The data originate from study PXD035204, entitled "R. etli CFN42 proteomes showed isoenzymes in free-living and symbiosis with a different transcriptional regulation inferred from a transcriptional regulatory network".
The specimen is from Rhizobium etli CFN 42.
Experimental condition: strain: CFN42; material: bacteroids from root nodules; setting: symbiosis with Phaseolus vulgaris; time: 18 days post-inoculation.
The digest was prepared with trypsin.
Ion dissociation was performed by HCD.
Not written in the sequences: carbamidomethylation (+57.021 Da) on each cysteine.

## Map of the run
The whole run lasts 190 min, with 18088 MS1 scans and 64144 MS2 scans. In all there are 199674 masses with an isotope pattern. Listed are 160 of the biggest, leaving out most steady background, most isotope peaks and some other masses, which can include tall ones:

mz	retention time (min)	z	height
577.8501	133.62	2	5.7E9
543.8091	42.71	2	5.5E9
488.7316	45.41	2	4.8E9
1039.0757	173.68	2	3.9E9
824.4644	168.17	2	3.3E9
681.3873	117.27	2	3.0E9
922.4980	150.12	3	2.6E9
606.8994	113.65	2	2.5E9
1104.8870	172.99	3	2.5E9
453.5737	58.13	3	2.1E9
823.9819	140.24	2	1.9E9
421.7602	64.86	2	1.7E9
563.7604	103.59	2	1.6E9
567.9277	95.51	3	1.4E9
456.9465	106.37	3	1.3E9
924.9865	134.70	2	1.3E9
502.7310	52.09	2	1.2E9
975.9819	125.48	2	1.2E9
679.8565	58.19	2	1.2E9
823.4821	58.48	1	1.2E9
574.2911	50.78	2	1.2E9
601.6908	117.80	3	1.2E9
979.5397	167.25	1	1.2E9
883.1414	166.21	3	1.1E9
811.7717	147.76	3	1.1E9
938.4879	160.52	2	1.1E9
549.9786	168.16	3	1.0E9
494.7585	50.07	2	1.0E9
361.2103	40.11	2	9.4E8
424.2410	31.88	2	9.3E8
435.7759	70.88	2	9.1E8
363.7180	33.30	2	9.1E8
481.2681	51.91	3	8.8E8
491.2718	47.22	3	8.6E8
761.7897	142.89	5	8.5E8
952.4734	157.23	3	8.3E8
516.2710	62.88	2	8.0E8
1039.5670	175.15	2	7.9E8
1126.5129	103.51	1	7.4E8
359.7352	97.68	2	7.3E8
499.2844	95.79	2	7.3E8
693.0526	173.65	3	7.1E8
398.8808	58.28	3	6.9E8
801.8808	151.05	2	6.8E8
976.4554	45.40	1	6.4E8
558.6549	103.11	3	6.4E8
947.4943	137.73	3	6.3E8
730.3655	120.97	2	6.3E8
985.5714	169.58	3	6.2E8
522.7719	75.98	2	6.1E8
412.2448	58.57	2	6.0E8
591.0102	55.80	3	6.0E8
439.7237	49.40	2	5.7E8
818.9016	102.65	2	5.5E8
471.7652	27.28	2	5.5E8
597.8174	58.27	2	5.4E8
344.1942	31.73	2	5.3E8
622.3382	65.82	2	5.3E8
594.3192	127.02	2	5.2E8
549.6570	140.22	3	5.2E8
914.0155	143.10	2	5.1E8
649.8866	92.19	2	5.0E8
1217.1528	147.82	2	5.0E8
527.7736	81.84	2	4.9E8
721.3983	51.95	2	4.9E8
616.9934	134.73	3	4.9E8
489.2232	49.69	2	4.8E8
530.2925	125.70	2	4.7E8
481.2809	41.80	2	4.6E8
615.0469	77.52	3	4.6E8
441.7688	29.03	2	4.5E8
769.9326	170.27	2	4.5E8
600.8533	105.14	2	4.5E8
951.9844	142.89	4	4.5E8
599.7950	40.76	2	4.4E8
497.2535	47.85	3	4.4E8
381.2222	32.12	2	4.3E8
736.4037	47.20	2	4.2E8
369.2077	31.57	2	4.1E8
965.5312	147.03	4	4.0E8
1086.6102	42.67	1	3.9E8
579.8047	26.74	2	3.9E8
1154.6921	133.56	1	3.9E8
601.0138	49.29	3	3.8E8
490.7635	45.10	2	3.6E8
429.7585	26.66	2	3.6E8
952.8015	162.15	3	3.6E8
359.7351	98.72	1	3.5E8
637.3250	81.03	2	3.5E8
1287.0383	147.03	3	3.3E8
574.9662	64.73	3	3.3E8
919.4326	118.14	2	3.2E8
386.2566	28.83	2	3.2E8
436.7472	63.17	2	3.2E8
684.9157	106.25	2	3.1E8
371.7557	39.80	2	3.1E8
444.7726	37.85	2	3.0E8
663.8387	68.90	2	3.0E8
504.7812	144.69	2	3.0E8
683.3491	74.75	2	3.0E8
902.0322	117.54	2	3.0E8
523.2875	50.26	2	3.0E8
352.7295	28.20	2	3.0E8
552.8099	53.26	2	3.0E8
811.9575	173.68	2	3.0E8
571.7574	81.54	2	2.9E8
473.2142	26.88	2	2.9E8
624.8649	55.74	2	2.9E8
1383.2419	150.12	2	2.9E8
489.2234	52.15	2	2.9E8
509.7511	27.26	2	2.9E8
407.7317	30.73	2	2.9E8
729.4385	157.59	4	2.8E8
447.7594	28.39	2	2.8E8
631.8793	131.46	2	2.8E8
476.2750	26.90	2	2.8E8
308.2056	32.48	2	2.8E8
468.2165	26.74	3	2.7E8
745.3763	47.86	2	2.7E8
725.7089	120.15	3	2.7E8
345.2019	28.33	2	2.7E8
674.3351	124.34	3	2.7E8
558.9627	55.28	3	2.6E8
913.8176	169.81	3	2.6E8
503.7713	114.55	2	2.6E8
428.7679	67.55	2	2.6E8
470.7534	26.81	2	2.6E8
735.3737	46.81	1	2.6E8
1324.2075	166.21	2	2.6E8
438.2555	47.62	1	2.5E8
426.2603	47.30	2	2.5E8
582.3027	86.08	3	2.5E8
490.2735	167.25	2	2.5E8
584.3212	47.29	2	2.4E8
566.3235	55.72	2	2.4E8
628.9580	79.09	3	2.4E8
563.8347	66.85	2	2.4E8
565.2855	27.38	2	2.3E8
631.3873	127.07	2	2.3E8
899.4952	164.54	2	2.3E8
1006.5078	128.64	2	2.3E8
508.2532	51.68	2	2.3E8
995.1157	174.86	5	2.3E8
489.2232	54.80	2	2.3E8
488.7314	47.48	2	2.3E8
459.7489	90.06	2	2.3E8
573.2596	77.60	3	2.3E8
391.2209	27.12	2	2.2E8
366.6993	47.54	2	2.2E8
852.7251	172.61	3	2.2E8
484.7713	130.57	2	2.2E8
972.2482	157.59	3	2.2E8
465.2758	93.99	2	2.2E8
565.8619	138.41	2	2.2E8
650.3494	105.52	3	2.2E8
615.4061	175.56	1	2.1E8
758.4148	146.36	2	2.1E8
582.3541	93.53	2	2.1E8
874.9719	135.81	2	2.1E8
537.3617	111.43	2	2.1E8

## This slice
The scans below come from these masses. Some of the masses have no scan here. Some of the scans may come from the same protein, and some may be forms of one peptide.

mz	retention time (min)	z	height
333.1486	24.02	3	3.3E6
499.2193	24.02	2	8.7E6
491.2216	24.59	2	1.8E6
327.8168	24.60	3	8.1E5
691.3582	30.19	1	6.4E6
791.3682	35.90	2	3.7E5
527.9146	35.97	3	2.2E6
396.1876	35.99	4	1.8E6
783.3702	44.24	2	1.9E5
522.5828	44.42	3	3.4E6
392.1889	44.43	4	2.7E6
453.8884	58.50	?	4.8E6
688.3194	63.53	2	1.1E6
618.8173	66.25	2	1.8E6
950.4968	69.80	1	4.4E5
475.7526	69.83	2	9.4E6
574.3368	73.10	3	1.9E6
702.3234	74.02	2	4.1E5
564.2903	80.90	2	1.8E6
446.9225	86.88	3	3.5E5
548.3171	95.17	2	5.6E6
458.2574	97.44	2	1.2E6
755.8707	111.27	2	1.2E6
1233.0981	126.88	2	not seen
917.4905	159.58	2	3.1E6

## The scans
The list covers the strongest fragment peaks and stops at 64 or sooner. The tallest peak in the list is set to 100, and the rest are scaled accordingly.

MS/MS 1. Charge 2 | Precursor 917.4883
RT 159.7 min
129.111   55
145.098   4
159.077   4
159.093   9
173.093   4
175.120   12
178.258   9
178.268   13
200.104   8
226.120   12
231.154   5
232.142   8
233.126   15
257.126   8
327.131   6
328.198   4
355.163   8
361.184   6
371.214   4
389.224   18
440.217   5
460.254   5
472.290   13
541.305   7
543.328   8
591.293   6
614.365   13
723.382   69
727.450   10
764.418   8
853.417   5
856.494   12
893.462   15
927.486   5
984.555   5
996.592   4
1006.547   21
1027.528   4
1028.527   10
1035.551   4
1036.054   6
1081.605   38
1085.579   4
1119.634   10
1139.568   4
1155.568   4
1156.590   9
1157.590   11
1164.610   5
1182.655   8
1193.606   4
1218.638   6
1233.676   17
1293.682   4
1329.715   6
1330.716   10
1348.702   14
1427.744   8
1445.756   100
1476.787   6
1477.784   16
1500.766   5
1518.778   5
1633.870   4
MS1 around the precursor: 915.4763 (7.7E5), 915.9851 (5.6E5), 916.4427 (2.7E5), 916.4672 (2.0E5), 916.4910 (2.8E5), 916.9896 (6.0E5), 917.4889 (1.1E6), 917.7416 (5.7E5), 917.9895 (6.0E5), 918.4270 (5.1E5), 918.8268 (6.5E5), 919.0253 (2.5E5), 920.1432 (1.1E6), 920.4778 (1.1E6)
Rank 1: no reliable match

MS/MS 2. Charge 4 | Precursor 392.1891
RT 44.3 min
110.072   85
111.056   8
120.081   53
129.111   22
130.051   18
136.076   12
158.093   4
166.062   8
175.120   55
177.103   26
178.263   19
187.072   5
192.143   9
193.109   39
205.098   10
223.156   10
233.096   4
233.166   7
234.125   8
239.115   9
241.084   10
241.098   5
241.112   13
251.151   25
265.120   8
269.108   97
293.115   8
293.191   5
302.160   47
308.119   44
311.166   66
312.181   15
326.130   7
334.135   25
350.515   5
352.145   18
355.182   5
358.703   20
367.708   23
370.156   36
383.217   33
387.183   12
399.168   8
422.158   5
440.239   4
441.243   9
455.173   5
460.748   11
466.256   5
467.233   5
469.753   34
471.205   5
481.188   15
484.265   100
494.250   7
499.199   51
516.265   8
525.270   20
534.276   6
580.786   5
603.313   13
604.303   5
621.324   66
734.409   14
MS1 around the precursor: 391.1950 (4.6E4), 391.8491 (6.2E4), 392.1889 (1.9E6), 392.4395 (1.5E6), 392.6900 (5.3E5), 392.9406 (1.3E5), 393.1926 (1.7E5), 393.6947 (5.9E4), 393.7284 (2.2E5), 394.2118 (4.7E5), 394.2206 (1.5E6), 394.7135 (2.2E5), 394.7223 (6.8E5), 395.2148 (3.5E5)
Rank 1: HMTEEGFLHTAHR [firm, 99%]
Fragment assignments:
110.072  immonium H
120.081  immonium F
158.093  y1-NH3
175.120  y1
177.103  int. GF-CO
187.072  int. EG
205.098  int. GF
223.156  int. LH-CO
233.096  int. MT
234.125  y4-NH3^2+
239.115  int. HT
241.098  b4-H2O^2+
241.112  a2
251.151  int. LH
269.108  b2
302.160  y5-H2O^2+
311.166  y5^2+
312.181  y2
352.145  b3-H2O
358.703  y6-H2O^2+
367.708  y6^2+
370.156  b3
383.217  y3
441.243  y7^2+
460.748  y8-H2O^2+
466.256  y4-H2O
467.233  y4-NH3
469.753  y8^2+
471.205  a4
481.188  b4-H2O
484.265  y4
499.199  b4
525.270  y9-H2O^2+
534.276  y9^2+
603.313  y5-H2O
604.303  y5-NH3
621.324  y5
734.409  y6

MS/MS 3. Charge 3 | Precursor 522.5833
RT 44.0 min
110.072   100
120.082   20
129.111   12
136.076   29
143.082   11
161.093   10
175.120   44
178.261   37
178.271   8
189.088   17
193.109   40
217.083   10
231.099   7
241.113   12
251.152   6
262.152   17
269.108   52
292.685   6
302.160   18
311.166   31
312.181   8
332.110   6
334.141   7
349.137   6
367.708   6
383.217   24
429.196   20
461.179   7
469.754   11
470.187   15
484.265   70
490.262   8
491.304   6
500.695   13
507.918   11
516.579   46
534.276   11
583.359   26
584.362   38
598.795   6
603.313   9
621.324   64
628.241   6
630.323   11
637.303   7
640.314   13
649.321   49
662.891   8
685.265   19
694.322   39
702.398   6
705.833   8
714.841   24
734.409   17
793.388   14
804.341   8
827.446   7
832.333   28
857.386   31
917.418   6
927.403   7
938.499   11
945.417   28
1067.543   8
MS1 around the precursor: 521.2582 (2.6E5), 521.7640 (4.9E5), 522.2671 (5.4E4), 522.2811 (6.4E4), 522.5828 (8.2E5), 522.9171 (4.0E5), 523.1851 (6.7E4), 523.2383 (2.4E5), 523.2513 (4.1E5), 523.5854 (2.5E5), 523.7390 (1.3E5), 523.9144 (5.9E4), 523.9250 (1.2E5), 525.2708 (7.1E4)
Same neutral mass as scan 2, in a different charge state and at about the same time. The peaks in common include scan 2's y3, y4, y5, y5^2+, y6, y6^2+, y8^2+ and y9^2+.
Rank 1: HMTEEGFLHTAHR [firm, 99%]
Fragment assignments:
110.072  immonium H
120.082  immonium F
175.120  y1
231.099  int. TE
241.113  a2
251.152  int. LH
269.108  b2
302.160  y5-H2O^2+
311.166  y5^2+
312.181  y2
334.141  int. EGF
367.708  y6^2+
383.217  y3
469.754  y8^2+
484.265  y4
516.579  p-H2O^3+
534.276  y9^2+
598.795  y10^2+
603.313  y5-H2O
621.324  y5
628.241  b5
640.314  y11-H2O^2+
649.321  y11^2+
685.265  b6
705.833  y12-H2O^2+
714.841  y12^2+
734.409  y6
804.341  a7
832.333  b7
917.418  a8
927.403  b8-H2O
938.499  y8
945.417  b8
1067.543  y9
Apparently also in the isolation window: STYGM(+15.99)LDSR (2+, m/z 523.24): b2 189.088, y2 262.152, y4 490.262, y5 637.303, y6 694.322, y7 857.386

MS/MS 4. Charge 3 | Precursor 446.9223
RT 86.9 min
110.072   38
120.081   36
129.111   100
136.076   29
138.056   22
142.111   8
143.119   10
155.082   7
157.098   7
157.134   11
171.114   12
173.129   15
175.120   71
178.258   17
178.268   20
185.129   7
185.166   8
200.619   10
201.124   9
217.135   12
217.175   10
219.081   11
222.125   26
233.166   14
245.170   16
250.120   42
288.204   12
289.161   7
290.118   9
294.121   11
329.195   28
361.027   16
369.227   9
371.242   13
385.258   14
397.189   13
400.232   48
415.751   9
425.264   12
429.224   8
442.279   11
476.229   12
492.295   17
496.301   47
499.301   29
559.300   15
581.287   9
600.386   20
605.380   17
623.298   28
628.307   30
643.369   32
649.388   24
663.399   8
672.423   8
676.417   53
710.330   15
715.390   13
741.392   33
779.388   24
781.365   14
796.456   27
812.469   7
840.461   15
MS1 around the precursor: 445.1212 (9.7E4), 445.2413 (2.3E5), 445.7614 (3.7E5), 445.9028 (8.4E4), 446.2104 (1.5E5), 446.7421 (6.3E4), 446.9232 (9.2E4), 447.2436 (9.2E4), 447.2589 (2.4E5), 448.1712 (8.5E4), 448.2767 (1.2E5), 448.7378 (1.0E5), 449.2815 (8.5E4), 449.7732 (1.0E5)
Rank 1: ARDGLDLVVPQR [fair, 70%] / something else [speculative, 30%]
Fragment assignments:
175.120  y1
200.619  y3^2+
400.232  y3
499.301  y4
628.307  b6
741.392  b7
812.469  a8
840.461  b8
Apparently also in the isolation window: AM(+15.99)ALAFVR (2+, m/z 447.75): b2 219.081, b3 290.118, y4 492.295, y5 605.380, y6 676.417

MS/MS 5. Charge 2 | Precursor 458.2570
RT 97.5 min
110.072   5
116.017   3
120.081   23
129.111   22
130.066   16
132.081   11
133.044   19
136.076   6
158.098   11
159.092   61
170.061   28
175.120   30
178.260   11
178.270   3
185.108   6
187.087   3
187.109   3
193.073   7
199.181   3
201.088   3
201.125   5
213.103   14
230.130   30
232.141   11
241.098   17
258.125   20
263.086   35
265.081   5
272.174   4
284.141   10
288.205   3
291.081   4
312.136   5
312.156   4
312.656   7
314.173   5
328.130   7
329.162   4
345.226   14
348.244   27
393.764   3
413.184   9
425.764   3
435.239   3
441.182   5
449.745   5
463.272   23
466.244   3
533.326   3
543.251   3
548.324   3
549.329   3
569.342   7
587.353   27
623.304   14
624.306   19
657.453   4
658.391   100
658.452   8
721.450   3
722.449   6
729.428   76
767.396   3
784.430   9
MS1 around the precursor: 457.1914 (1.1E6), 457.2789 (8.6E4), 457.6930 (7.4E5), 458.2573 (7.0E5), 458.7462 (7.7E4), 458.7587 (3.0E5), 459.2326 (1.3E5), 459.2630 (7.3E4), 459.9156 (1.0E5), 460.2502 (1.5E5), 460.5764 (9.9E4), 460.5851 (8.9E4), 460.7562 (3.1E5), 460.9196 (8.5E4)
Rank 1: WAAELIGR [firm, 99%]
Fragment assignments:
159.092  immonium W
175.120  y1
201.088  int. AE
230.130  a2
232.141  y2
258.125  b2
314.173  int. AEL
329.162  b3
345.226  y3
449.745  p-NH3^2+
569.342  y5-H2O
587.353  y5
658.391  y6
729.428  y7

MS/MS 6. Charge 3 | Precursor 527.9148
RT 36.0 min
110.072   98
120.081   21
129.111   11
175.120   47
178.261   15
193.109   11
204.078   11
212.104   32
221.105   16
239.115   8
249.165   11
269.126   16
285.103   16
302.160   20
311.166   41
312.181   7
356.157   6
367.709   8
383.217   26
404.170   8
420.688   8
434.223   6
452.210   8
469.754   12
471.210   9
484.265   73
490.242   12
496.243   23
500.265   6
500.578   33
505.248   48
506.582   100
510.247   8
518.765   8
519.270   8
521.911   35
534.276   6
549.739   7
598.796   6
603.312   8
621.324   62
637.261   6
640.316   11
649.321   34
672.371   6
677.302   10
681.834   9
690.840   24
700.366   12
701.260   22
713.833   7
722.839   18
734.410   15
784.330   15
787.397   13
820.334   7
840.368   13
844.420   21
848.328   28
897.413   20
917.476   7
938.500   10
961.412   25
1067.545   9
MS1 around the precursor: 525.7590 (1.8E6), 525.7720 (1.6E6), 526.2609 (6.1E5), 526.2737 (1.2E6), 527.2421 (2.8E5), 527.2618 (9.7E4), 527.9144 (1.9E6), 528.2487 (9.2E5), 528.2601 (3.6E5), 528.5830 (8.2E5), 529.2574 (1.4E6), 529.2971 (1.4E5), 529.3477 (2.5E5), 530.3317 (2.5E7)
Compared with scan 3, this peptide measures about 15.99 Da heavier. Recurring here: that scan's y6, y6^2+, y8, y8^2+, y9, y9^2+, y10^2+ and y11^2+. Shifted by that mass, divided by the ion's charge: that scan's b2 to 285.103, b6 to 701.260, b7 to 848.328, b8 to 961.412, y12^2+ to 722.839.
Rank 1: HM(+15.99)TEEGFLHTAHR [firm, 99%]
Fragment assignments:
110.072  immonium H
120.081  immonium F
175.120  y1
221.105  b2-CH4SO
239.115  int. HT
285.103  b2
302.160  y5-H2O^2+
311.166  y5^2+
312.181  y2
367.709  y6^2+
383.217  y3
469.754  y8^2+
484.265  y4
506.582  p-CH4SO^3+
521.911  p-H2O^3+
534.276  y9^2+
549.739  b9^2+
598.796  y10^2+
603.312  y5-H2O
621.324  y5
637.261  b6-CH4SO
640.316  y11-H2O^2+
649.321  y11^2+
690.840  y12-CH4SO^2+
701.260  b6
713.833  y12-H2O^2+
722.839  y12^2+
734.410  y6
784.330  b7-CH4SO
820.334  a7
848.328  b7
897.413  b8-CH4SO
938.500  y8
961.412  b8
1067.545  y9

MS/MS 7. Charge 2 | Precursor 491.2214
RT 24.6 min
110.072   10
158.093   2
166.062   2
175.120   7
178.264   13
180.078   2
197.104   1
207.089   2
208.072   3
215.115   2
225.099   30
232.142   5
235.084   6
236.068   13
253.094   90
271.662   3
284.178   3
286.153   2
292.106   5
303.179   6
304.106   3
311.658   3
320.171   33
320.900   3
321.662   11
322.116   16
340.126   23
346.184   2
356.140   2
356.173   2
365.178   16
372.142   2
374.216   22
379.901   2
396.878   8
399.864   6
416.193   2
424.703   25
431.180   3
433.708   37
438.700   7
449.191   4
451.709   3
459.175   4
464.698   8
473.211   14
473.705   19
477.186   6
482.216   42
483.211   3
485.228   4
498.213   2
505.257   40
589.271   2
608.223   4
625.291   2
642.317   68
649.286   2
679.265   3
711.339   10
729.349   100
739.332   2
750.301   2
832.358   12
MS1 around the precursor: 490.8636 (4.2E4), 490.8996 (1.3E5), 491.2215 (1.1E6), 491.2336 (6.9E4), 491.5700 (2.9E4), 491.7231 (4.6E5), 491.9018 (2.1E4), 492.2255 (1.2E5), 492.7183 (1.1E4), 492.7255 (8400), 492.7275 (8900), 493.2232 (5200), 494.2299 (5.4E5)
Rank 1: DHSHMAAGR [firm, 99%]
Fragment assignments:
110.072  immonium H
158.093  y1-NH3
175.120  y1
215.115  y2-NH3
225.099  a2
232.142  y2
235.084  b2-H2O
253.094  b2
286.153  y3-NH3
303.179  y3
321.662  y6^2+
322.116  b3-H2O
340.126  b3
356.140  int. SHM
356.173  y7-H2O^2+
365.178  y7^2+
374.216  y4
424.703  y8-H2O^2+
433.708  y8^2+
449.191  a4
459.175  b4-H2O
477.186  b4
482.216  p-H2O^2+
505.257  y5
608.223  b5
625.291  y6-NH3
642.317  y6
679.265  b6
711.339  y7-H2O
729.349  y7
750.301  b7

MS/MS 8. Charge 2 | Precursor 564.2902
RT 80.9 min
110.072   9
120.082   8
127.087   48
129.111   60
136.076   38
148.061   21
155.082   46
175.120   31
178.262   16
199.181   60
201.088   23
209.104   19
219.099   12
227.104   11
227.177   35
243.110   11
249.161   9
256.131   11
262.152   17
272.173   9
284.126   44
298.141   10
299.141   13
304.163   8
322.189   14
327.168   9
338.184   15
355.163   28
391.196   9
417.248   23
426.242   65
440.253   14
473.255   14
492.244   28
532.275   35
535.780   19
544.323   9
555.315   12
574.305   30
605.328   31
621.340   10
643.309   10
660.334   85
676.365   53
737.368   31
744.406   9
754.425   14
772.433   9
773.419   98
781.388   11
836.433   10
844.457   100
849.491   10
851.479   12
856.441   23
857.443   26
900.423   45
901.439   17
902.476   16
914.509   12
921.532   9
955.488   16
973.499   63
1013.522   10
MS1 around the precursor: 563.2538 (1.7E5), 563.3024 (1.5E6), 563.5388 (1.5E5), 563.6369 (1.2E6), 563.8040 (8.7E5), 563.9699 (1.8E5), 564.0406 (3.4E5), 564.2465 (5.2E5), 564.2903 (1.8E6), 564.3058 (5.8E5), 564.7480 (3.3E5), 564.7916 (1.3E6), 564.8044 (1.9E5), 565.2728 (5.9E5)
Rank 1: GPEALQDLER [firm, 99%]
Fragment assignments:
127.087  a2
155.082  b2
175.120  y1
201.088  int. EA
227.104  int. PE
256.131  a3
284.126  b3
298.141  int. PEA
304.163  y2
327.168  a4
355.163  b4
417.248  y3
532.275  y4
535.780  y9^2+
643.309  y5-NH3
660.334  y5
773.419  y6
844.457  y7
955.488  y8-H2O
973.499  y8

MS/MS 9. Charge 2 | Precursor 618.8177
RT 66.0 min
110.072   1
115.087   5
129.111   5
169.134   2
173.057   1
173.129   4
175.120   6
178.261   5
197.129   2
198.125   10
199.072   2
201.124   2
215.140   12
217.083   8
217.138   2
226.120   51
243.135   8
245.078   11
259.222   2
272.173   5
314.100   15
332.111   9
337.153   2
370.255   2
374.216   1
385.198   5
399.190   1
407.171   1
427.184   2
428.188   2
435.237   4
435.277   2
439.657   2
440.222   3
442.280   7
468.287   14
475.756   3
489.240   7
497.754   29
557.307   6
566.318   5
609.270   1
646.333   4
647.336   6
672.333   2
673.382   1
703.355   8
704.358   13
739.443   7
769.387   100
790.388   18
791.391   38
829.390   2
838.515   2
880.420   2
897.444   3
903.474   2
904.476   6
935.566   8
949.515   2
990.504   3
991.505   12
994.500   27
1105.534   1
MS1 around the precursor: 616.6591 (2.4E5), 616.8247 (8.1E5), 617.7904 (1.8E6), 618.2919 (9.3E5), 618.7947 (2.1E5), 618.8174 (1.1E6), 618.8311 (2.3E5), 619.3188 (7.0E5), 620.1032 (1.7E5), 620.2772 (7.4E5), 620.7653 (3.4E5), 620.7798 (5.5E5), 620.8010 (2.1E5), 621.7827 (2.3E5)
Rank 1: LEPQPDDAVPR [firm, 99%]
Fragment assignments:
169.134  int. VP-CO
175.120  y1
197.129  int. VP
198.125  int. PQ-CO
215.140  a2
226.120  int. PQ
243.135  b2
272.173  y2
385.198  y7^2+
440.222  y8-H2O^2+
442.280  y4
489.240  y9-NH3^2+
497.754  y9^2+
557.307  y5
672.333  y6
769.387  y7
880.420  y8-NH3
897.444  y8
994.500  y9
1105.534  y10-H2O
Apparently also in the isolation window: DESISGPNPYR (2+, m/z 617.79): b2 245.078, b3 332.111, y3 435.237, y5 646.333, y6 703.355, y7 790.388, y8 903.474, y9 990.504

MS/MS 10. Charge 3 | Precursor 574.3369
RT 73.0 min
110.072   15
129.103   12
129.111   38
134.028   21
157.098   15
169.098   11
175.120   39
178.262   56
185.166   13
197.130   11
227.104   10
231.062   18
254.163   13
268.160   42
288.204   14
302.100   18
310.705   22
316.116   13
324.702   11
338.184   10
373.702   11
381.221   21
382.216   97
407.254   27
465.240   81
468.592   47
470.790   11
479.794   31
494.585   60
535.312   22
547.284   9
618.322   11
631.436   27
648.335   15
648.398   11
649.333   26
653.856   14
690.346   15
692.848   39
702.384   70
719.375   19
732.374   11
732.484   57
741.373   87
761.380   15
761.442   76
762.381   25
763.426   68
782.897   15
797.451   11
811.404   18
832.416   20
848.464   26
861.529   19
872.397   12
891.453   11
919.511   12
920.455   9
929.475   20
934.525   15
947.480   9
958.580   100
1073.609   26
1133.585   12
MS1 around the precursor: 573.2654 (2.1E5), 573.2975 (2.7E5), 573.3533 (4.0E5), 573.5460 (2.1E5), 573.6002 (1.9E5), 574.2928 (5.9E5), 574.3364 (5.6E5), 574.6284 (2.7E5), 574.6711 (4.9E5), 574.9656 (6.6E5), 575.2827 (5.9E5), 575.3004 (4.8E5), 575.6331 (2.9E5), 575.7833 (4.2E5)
Rank 1: not identified

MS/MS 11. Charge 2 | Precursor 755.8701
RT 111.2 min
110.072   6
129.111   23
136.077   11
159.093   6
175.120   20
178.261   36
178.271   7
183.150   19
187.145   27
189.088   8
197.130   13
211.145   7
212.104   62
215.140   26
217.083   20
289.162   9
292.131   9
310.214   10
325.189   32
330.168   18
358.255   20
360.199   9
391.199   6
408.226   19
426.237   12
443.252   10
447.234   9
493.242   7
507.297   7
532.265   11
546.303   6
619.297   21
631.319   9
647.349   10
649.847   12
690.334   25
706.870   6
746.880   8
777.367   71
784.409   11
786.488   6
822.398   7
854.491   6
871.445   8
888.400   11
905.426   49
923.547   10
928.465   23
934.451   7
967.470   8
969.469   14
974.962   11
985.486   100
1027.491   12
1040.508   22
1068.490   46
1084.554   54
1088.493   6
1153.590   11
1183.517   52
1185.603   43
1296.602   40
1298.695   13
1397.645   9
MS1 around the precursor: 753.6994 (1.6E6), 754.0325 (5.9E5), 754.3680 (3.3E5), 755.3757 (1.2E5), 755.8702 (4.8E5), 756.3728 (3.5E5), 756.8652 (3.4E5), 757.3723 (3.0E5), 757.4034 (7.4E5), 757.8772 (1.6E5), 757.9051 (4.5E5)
Rank 1: ITLDYQSASGWNR [firm, 99%]
Fragment assignments:
136.077  immonium Y
159.093  immonium W
175.120  y1
187.145  a2
197.130  b2-H2O
215.140  b2
289.162  y2
310.214  b3-H2O
330.168  int. TLD
443.252  b4
532.265  y4
619.297  y5
690.334  y6
777.367  y7
888.400  y8-NH3
905.426  y8
1068.490  y9
1183.517  y10
1296.602  y11
1397.645  y12

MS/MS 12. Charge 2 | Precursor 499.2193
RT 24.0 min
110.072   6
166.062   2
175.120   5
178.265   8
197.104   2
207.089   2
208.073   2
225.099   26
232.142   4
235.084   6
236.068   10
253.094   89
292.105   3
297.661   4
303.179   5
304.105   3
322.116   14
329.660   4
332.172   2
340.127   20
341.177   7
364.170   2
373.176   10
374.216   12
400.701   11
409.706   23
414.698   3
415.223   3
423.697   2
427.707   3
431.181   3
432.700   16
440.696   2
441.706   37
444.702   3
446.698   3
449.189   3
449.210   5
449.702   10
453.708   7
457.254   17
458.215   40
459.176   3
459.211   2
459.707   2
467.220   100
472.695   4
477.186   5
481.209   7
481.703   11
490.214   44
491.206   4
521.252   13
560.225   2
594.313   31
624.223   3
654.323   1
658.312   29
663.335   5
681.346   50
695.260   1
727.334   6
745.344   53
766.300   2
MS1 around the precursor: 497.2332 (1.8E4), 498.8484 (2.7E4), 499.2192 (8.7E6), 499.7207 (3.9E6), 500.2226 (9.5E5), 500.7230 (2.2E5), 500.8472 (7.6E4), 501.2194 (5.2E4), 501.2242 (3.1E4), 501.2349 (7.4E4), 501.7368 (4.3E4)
Relative to scan 7, this peptide measures about 16.00 Da heavier. Shared peaks include scan 7's b2, b3, b4, y1, y2, y3 and y4. Shifted by that mass: that scan's b5 to 624.223, b6 to 695.260, b7 to 766.300, y5 to 521.252, y6 to 658.312.
Rank 1: DHSHM(+15.99)AAGR [firm, 99%]
Fragment assignments:
110.072  immonium H
175.120  y1
225.099  a2
232.142  y2
235.084  b2-H2O
253.094  b2
297.661  y6-CH4SO^2+
303.179  y3
322.116  b3-H2O
329.660  y6^2+
340.127  b3
341.177  y7-CH4SO^2+
364.170  y7-H2O^2+
373.176  y7^2+
374.216  y4
409.706  y8-CH4SO^2+
432.700  y8-H2O^2+
441.706  y8^2+
449.189  a4
457.254  y5-CH4SO
459.176  b4-H2O
467.220  p-CH4SO^2+
477.186  b4
490.214  p-H2O^2+
521.252  y5
560.225  b5-CH4SO
594.313  y6-CH4SO
624.223  b5
658.312  y6
681.346  y7-CH4SO
695.260  b6
727.334  y7-H2O
745.344  y7
766.300  b7

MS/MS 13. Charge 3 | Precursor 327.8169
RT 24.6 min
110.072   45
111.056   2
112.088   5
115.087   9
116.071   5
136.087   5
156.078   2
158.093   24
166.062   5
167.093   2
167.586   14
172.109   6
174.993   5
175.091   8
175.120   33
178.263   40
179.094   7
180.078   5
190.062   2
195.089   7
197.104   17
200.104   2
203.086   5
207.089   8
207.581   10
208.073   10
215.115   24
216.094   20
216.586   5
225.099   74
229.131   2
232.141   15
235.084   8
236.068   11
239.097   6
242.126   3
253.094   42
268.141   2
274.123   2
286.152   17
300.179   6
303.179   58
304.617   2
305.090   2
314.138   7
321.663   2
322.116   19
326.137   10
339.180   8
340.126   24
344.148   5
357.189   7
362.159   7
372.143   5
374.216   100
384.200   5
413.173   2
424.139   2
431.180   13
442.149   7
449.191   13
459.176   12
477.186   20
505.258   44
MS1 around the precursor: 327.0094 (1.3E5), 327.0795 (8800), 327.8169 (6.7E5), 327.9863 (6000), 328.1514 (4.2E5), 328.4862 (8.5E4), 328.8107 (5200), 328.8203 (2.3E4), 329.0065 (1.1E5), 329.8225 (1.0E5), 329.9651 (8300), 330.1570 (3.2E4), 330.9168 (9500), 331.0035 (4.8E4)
Same neutral mass as scan 7, in a different charge state and at about the same time. Recurring here: scan 7's b3, b4, y1, y2, y3, y4, y5 and y6^2+.
Rank 1: DHSHMAAGR [firm, 99%]
Fragment assignments:
110.072  immonium H
112.088  immonium R-NH3
158.093  y1-NH3
175.091  int. MA-CO
175.120  y1
200.104  int. AAG
203.086  int. MA
215.115  y2-NH3
225.099  a2
232.141  y2
235.084  b2-H2O
239.097  b4^2+
253.094  b2
274.123  int. MAA
286.152  y3-NH3
303.179  y3
304.617  b5^2+
321.663  y6^2+
322.116  b3-H2O
340.126  b3
344.148  int. HSH-H2O
357.189  y4-NH3
362.159  int. HSH
374.216  y4
449.191  a4
459.176  b4-H2O
477.186  b4
505.258  y5

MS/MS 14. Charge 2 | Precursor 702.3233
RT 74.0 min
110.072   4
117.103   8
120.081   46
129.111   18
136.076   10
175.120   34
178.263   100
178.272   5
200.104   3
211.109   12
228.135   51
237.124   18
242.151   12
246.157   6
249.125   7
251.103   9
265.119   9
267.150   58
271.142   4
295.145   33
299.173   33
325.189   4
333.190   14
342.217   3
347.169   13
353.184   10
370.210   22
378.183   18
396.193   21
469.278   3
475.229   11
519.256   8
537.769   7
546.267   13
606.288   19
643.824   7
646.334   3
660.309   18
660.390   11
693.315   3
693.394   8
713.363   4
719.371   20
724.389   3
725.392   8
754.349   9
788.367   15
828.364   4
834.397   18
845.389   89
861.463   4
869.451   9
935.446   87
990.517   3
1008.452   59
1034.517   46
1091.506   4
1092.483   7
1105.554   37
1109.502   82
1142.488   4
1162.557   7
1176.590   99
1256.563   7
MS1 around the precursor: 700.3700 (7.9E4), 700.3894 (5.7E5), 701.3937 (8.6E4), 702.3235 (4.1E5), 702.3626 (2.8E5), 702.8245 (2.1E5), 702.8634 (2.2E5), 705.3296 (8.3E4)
Rank 1: FFTYGQNAQGDR [firm, 99%]
Fragment assignments:
120.081  immonium F
136.076  immonium Y
175.120  y1
200.104  int. AQ
237.124  int. TY-CO
249.125  int. FT
265.119  int. TY
267.150  a2
295.145  b2
347.169  y3
378.183  b3-H2O
396.193  b3
475.229  y4
546.267  y5
660.309  y6
693.315  p-H2O^2+
788.367  y7
828.364  y8-NH3
845.389  y8
1008.452  y9
1092.483  y10-NH3
1109.502  y10
1256.563  y11

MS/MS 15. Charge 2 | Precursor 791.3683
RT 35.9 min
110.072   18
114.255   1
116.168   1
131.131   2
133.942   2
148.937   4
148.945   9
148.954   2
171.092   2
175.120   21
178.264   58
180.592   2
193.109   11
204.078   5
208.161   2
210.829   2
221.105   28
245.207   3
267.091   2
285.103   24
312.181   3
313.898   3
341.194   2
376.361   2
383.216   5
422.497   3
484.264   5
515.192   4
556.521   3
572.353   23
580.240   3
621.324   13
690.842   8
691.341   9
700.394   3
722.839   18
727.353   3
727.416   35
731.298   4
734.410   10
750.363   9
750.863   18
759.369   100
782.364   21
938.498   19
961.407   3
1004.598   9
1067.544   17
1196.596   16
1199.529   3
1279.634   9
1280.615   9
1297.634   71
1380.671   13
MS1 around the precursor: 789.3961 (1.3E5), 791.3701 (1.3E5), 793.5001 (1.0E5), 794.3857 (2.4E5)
The same neutral mass as scan 6, in a different charge state and at about the same time. Recurring here: scan 6's y2, y3, y4, y5, y6, y8, y9 and y12^2+.
Rank 1: HM(+15.99)TEEGFLHTAHR [firm, 99%]
Fragment assignments:
110.072  immonium H
175.120  y1
221.105  b2-CH4SO
267.091  b2-H2O
285.103  b2
312.181  y2
383.216  y3
484.264  y4
515.192  b4
580.240  b5-CH4SO
621.324  y5
690.842  y12-CH4SO^2+
691.341  y12-CH4SO^2+ isotope
722.839  y12^2+
734.410  y6
759.369  p-CH4SO^2+
782.364  p-H2O^2+
938.498  y8
961.407  b8
1067.544  y9
1196.596  y10
1199.529  b10
1279.634  y11-H2O
1280.615  y11-NH3
1297.634  y11
1380.671  y12-CH4SO

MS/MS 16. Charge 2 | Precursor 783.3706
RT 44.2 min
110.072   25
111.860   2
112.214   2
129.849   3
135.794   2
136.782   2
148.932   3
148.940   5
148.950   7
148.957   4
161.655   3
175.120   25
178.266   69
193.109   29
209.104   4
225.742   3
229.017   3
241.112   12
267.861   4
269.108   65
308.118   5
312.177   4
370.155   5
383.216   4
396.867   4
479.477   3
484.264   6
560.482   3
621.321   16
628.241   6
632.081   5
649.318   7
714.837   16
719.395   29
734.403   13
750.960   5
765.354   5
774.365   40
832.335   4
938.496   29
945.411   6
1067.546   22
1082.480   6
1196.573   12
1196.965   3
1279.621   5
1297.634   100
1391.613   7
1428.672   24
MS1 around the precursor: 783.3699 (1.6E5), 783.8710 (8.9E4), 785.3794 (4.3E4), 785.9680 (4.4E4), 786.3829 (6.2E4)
The same neutral mass as scan 2, in a different charge state and at about the same time. Shared peaks include that scan's b2, b3, y1, y2, y3, y4, y5 and y6.
Rank 1: HMTEEGFLHTAHR [firm, 99%]
Fragment assignments:
110.072  immonium H
175.120  y1
209.104  int. AH
241.112  a2
269.108  b2
312.177  y2
370.155  b3
383.216  y3
484.264  y4
621.321  y5
628.241  b5
649.318  y11^2+
714.837  y12^2+
734.403  y6
774.365  p-H2O^2+
832.335  b7
938.496  y8
945.411  b8
1067.546  y9
1082.480  b9
1196.573  y10
1279.621  y11-H2O
1297.634  y11
1391.613  b12
1428.672  y12

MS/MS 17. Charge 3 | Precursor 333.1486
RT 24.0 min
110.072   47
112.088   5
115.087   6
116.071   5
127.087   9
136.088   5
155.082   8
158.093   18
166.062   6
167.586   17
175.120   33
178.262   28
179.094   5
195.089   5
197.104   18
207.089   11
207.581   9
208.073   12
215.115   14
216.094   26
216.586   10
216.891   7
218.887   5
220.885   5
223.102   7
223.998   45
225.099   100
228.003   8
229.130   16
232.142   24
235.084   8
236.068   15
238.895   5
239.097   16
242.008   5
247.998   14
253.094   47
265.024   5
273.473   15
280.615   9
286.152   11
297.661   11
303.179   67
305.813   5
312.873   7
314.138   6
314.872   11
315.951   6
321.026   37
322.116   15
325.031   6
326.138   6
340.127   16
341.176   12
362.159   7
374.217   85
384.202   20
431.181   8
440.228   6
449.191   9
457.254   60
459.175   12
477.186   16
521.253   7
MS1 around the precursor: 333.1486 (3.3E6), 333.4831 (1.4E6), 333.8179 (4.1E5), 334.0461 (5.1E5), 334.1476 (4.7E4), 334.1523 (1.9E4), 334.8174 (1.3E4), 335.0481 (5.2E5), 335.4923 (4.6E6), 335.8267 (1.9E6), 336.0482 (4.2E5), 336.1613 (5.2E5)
The same neutral mass as scan 12, in a different charge state and at about the same time. The peaks in common include scan 12's b2, b3, b4, y1, y2, y3, y4 and y5.
Rank 1: DHSHM(+15.99)AAGR [firm, 99%]
Fragment assignments:
110.072  immonium H
112.088  immonium R-NH3
158.093  y1-NH3
175.120  y1
215.115  y2-NH3
225.099  a2
232.142  y2
235.084  b2-H2O
239.097  b4^2+
253.094  b2
286.152  y3-NH3
303.179  y3
322.116  b3-H2O
340.127  b3
362.159  int. HSH
374.217  y4
449.191  a4
457.254  y5-CH4SO
459.175  b4-H2O
477.186  b4
521.253  y5

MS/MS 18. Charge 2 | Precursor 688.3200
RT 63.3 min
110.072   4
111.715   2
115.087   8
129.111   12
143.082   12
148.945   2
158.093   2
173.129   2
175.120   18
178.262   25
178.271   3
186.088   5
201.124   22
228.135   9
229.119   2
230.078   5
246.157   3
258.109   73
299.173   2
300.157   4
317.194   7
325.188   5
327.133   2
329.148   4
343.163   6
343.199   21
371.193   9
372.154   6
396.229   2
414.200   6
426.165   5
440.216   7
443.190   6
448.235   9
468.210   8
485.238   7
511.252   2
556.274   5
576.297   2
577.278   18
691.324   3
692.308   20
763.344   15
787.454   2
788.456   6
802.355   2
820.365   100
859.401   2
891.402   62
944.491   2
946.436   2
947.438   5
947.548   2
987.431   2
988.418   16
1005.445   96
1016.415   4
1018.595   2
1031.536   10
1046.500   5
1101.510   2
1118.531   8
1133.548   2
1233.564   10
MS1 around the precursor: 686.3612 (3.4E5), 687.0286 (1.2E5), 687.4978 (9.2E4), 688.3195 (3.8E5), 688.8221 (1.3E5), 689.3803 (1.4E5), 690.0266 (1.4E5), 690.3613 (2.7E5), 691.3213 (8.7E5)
Rank 1: AADINAGADEMAAR [firm, 99%]
Fragment assignments:
115.087  a2
143.082  b2
158.093  y1-NH3
175.120  y1
186.088  int. NA
201.124  int. DI-CO
228.135  int. IN
229.119  int. DI
246.157  y2
258.109  b3
299.173  int. INA
300.157  int. ADI
317.194  y3
343.163  int. DIN
343.199  a4
371.193  b4
414.200  int. ADIN
448.235  y4
468.210  b5-NH3
485.238  b5
556.274  b6
577.278  y5
692.308  y6
763.344  y7
802.355  y8-H2O
820.365  y8
891.402  y9
987.431  y10-H2O
988.418  y10-NH3
1005.445  y10
1101.510  y11-NH3
1118.531  y11
1233.564  y12

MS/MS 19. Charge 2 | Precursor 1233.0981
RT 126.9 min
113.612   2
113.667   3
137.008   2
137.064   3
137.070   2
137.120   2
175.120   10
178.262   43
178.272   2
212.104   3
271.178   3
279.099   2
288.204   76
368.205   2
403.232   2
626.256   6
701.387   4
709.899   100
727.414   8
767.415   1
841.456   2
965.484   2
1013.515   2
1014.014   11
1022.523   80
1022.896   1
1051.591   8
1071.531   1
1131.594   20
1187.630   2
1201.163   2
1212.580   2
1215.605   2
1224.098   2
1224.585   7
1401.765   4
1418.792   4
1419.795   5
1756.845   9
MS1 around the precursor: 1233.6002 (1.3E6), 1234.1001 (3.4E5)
Rank 1: (+42.01)-TYDPNNANDPNRPLNPNLDLR [good, 90%]
Fragment assignments:
175.120  y1
212.104  int. PN
271.178  y2-NH3
279.099  int. YD
288.204  y2
368.205  int. PNR
403.232  y3
626.256  int. PNNAND
701.387  y12-NH3^2+
709.899  y12^2+
727.414  y6
767.415  y13^2+
841.456  y7
965.484  y17-NH3^2+
1013.515  y18-H2O^2+
1014.014  y18-NH3^2+
1022.523  y18^2+
1051.591  y9
1071.531  y19-NH3^2+
1224.098  p-H2O^2+
1224.585  p-NH3^2+
1401.765  y12-NH3
1418.792  y12
1419.795  y12 isotope

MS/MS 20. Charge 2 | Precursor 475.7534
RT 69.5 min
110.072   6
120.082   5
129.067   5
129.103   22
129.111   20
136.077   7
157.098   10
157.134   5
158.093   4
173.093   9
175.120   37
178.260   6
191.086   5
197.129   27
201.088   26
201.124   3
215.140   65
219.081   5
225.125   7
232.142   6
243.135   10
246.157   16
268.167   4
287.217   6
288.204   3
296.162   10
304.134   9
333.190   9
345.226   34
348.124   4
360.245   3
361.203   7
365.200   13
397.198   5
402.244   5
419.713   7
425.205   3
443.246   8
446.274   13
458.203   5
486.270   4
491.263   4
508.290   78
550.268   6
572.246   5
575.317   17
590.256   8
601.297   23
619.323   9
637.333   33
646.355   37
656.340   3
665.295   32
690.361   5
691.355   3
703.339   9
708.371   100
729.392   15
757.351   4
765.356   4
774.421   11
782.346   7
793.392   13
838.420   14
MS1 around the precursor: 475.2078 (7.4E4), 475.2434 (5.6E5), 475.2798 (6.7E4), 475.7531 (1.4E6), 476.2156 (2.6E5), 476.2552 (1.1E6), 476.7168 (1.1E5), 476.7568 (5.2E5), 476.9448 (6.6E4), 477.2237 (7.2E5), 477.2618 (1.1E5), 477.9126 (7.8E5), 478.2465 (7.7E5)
Rank 1: EIAEYGLR [firm, 99%]
Fragment assignments:
136.077  immonium Y
158.093  y1-NH3
173.093  int. AE-CO
175.120  y1
201.088  int. AE
215.140  a2
225.125  b2-H2O
243.135  b2
288.204  y2
296.162  b3-H2O
345.226  y3
425.205  b4-H2O
491.263  y4-NH3
508.290  y4
619.323  y5-H2O
637.333  y5
690.361  y6-H2O
708.371  y6
Apparently also in the isolation window: GVM(+15.99)AELTGR (2+, m/z 475.24): b2 157.098, y2 232.142, b3 304.134, y3 333.190, y4 446.274, y5 575.317, y6 646.355, y7 793.392

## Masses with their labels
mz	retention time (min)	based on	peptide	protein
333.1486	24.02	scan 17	DHSHM(+15.99)AAGR	Cytokinin riboside 5'-monophosphate phosphoribohydrolase (Q2KAB6)
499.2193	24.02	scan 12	DHSHM(+15.99)AAGR	Cytokinin riboside 5'-monophosphate phosphoribohydrolase (Q2KAB6)
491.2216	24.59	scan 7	DHSHMAAGR	Cytokinin riboside 5'-monophosphate phosphoribohydrolase (Q2KAB6)
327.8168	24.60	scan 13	DHSHMAAGR	Cytokinin riboside 5'-monophosphate phosphoribohydrolase (Q2KAB6)
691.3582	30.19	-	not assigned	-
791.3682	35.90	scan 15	HM(+15.99)TEEGFLHTAHR	Cytokinin riboside 5'-monophosphate phosphoribohydrolase (Q2KAB6)
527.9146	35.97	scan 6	HM(+15.99)TEEGFLHTAHR	Cytokinin riboside 5'-monophosphate phosphoribohydrolase (Q2KAB6)
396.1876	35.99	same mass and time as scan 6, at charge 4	HM(+15.99)TEEGFLHTAHR	Cytokinin riboside 5'-monophosphate phosphoribohydrolase (Q2KAB6)
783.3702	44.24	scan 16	HMTEEGFLHTAHR	Cytokinin riboside 5'-monophosphate phosphoribohydrolase (Q2KAB6)
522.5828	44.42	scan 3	HMTEEGFLHTAHR	Cytokinin riboside 5'-monophosphate phosphoribohydrolase (Q2KAB6)
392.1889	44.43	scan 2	HMTEEGFLHTAHR	Cytokinin riboside 5'-monophosphate phosphoribohydrolase (Q2KAB6)
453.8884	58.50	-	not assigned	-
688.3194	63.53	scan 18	AADINAGADEMAAR	Hypothetical conserved protein (Q2K7S5)
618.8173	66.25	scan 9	LEPQPDDAVPR	Hypothetical conserved protein (Q2K7S5)
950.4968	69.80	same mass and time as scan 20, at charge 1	EIAEYGLR	Cytokinin riboside 5'-monophosphate phosphoribohydrolase (Q2KAB6)
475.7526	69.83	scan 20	EIAEYGLR	Cytokinin riboside 5'-monophosphate phosphoribohydrolase (Q2KAB6)
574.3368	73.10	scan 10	not assigned	-
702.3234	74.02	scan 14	FFTYGQNAQGDR	uvrD1
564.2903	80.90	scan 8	GPEALQDLER	Hypothetical conserved protein (Q2K7S5)
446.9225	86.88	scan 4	ARDGLDLVVPQR (uncertain)	uvrD1, if the peptide is right
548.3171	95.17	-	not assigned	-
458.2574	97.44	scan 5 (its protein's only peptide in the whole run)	WAAELIGR	Hypothetical conserved protein (Q2KCM2) (rests on one peptide)
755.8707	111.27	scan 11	ITLDYQSASGWNR	Hypothetical conserved protein (Q2K7S5)
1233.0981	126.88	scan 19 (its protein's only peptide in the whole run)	(+42.01)-TYDPNNANDPNRPLNPNLDLR	Flagellar basal body-associated protein FliL (A0A7W6Y572) (rests on one peptide)
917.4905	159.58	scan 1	not assigned	-

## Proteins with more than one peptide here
- Scans 2, 3, 6, 7, 12, 13, 15, 16, 17 and 20: 3 peptides of Cytokinin riboside 5'-monophosphate phosphoribohydrolase (RHE_CH01417, Q2KAB6). These scans cover residues 22-30, 35-42 and 158-170 of its 207 residues.
- Scans 8, 9, 11 and 18: 4 peptides of Hypothetical conserved protein (RHE_CH02331, Q2K7S5). These scans cover residues 76-86, 114-126, 184-197 and 298-307 of its 490 residues.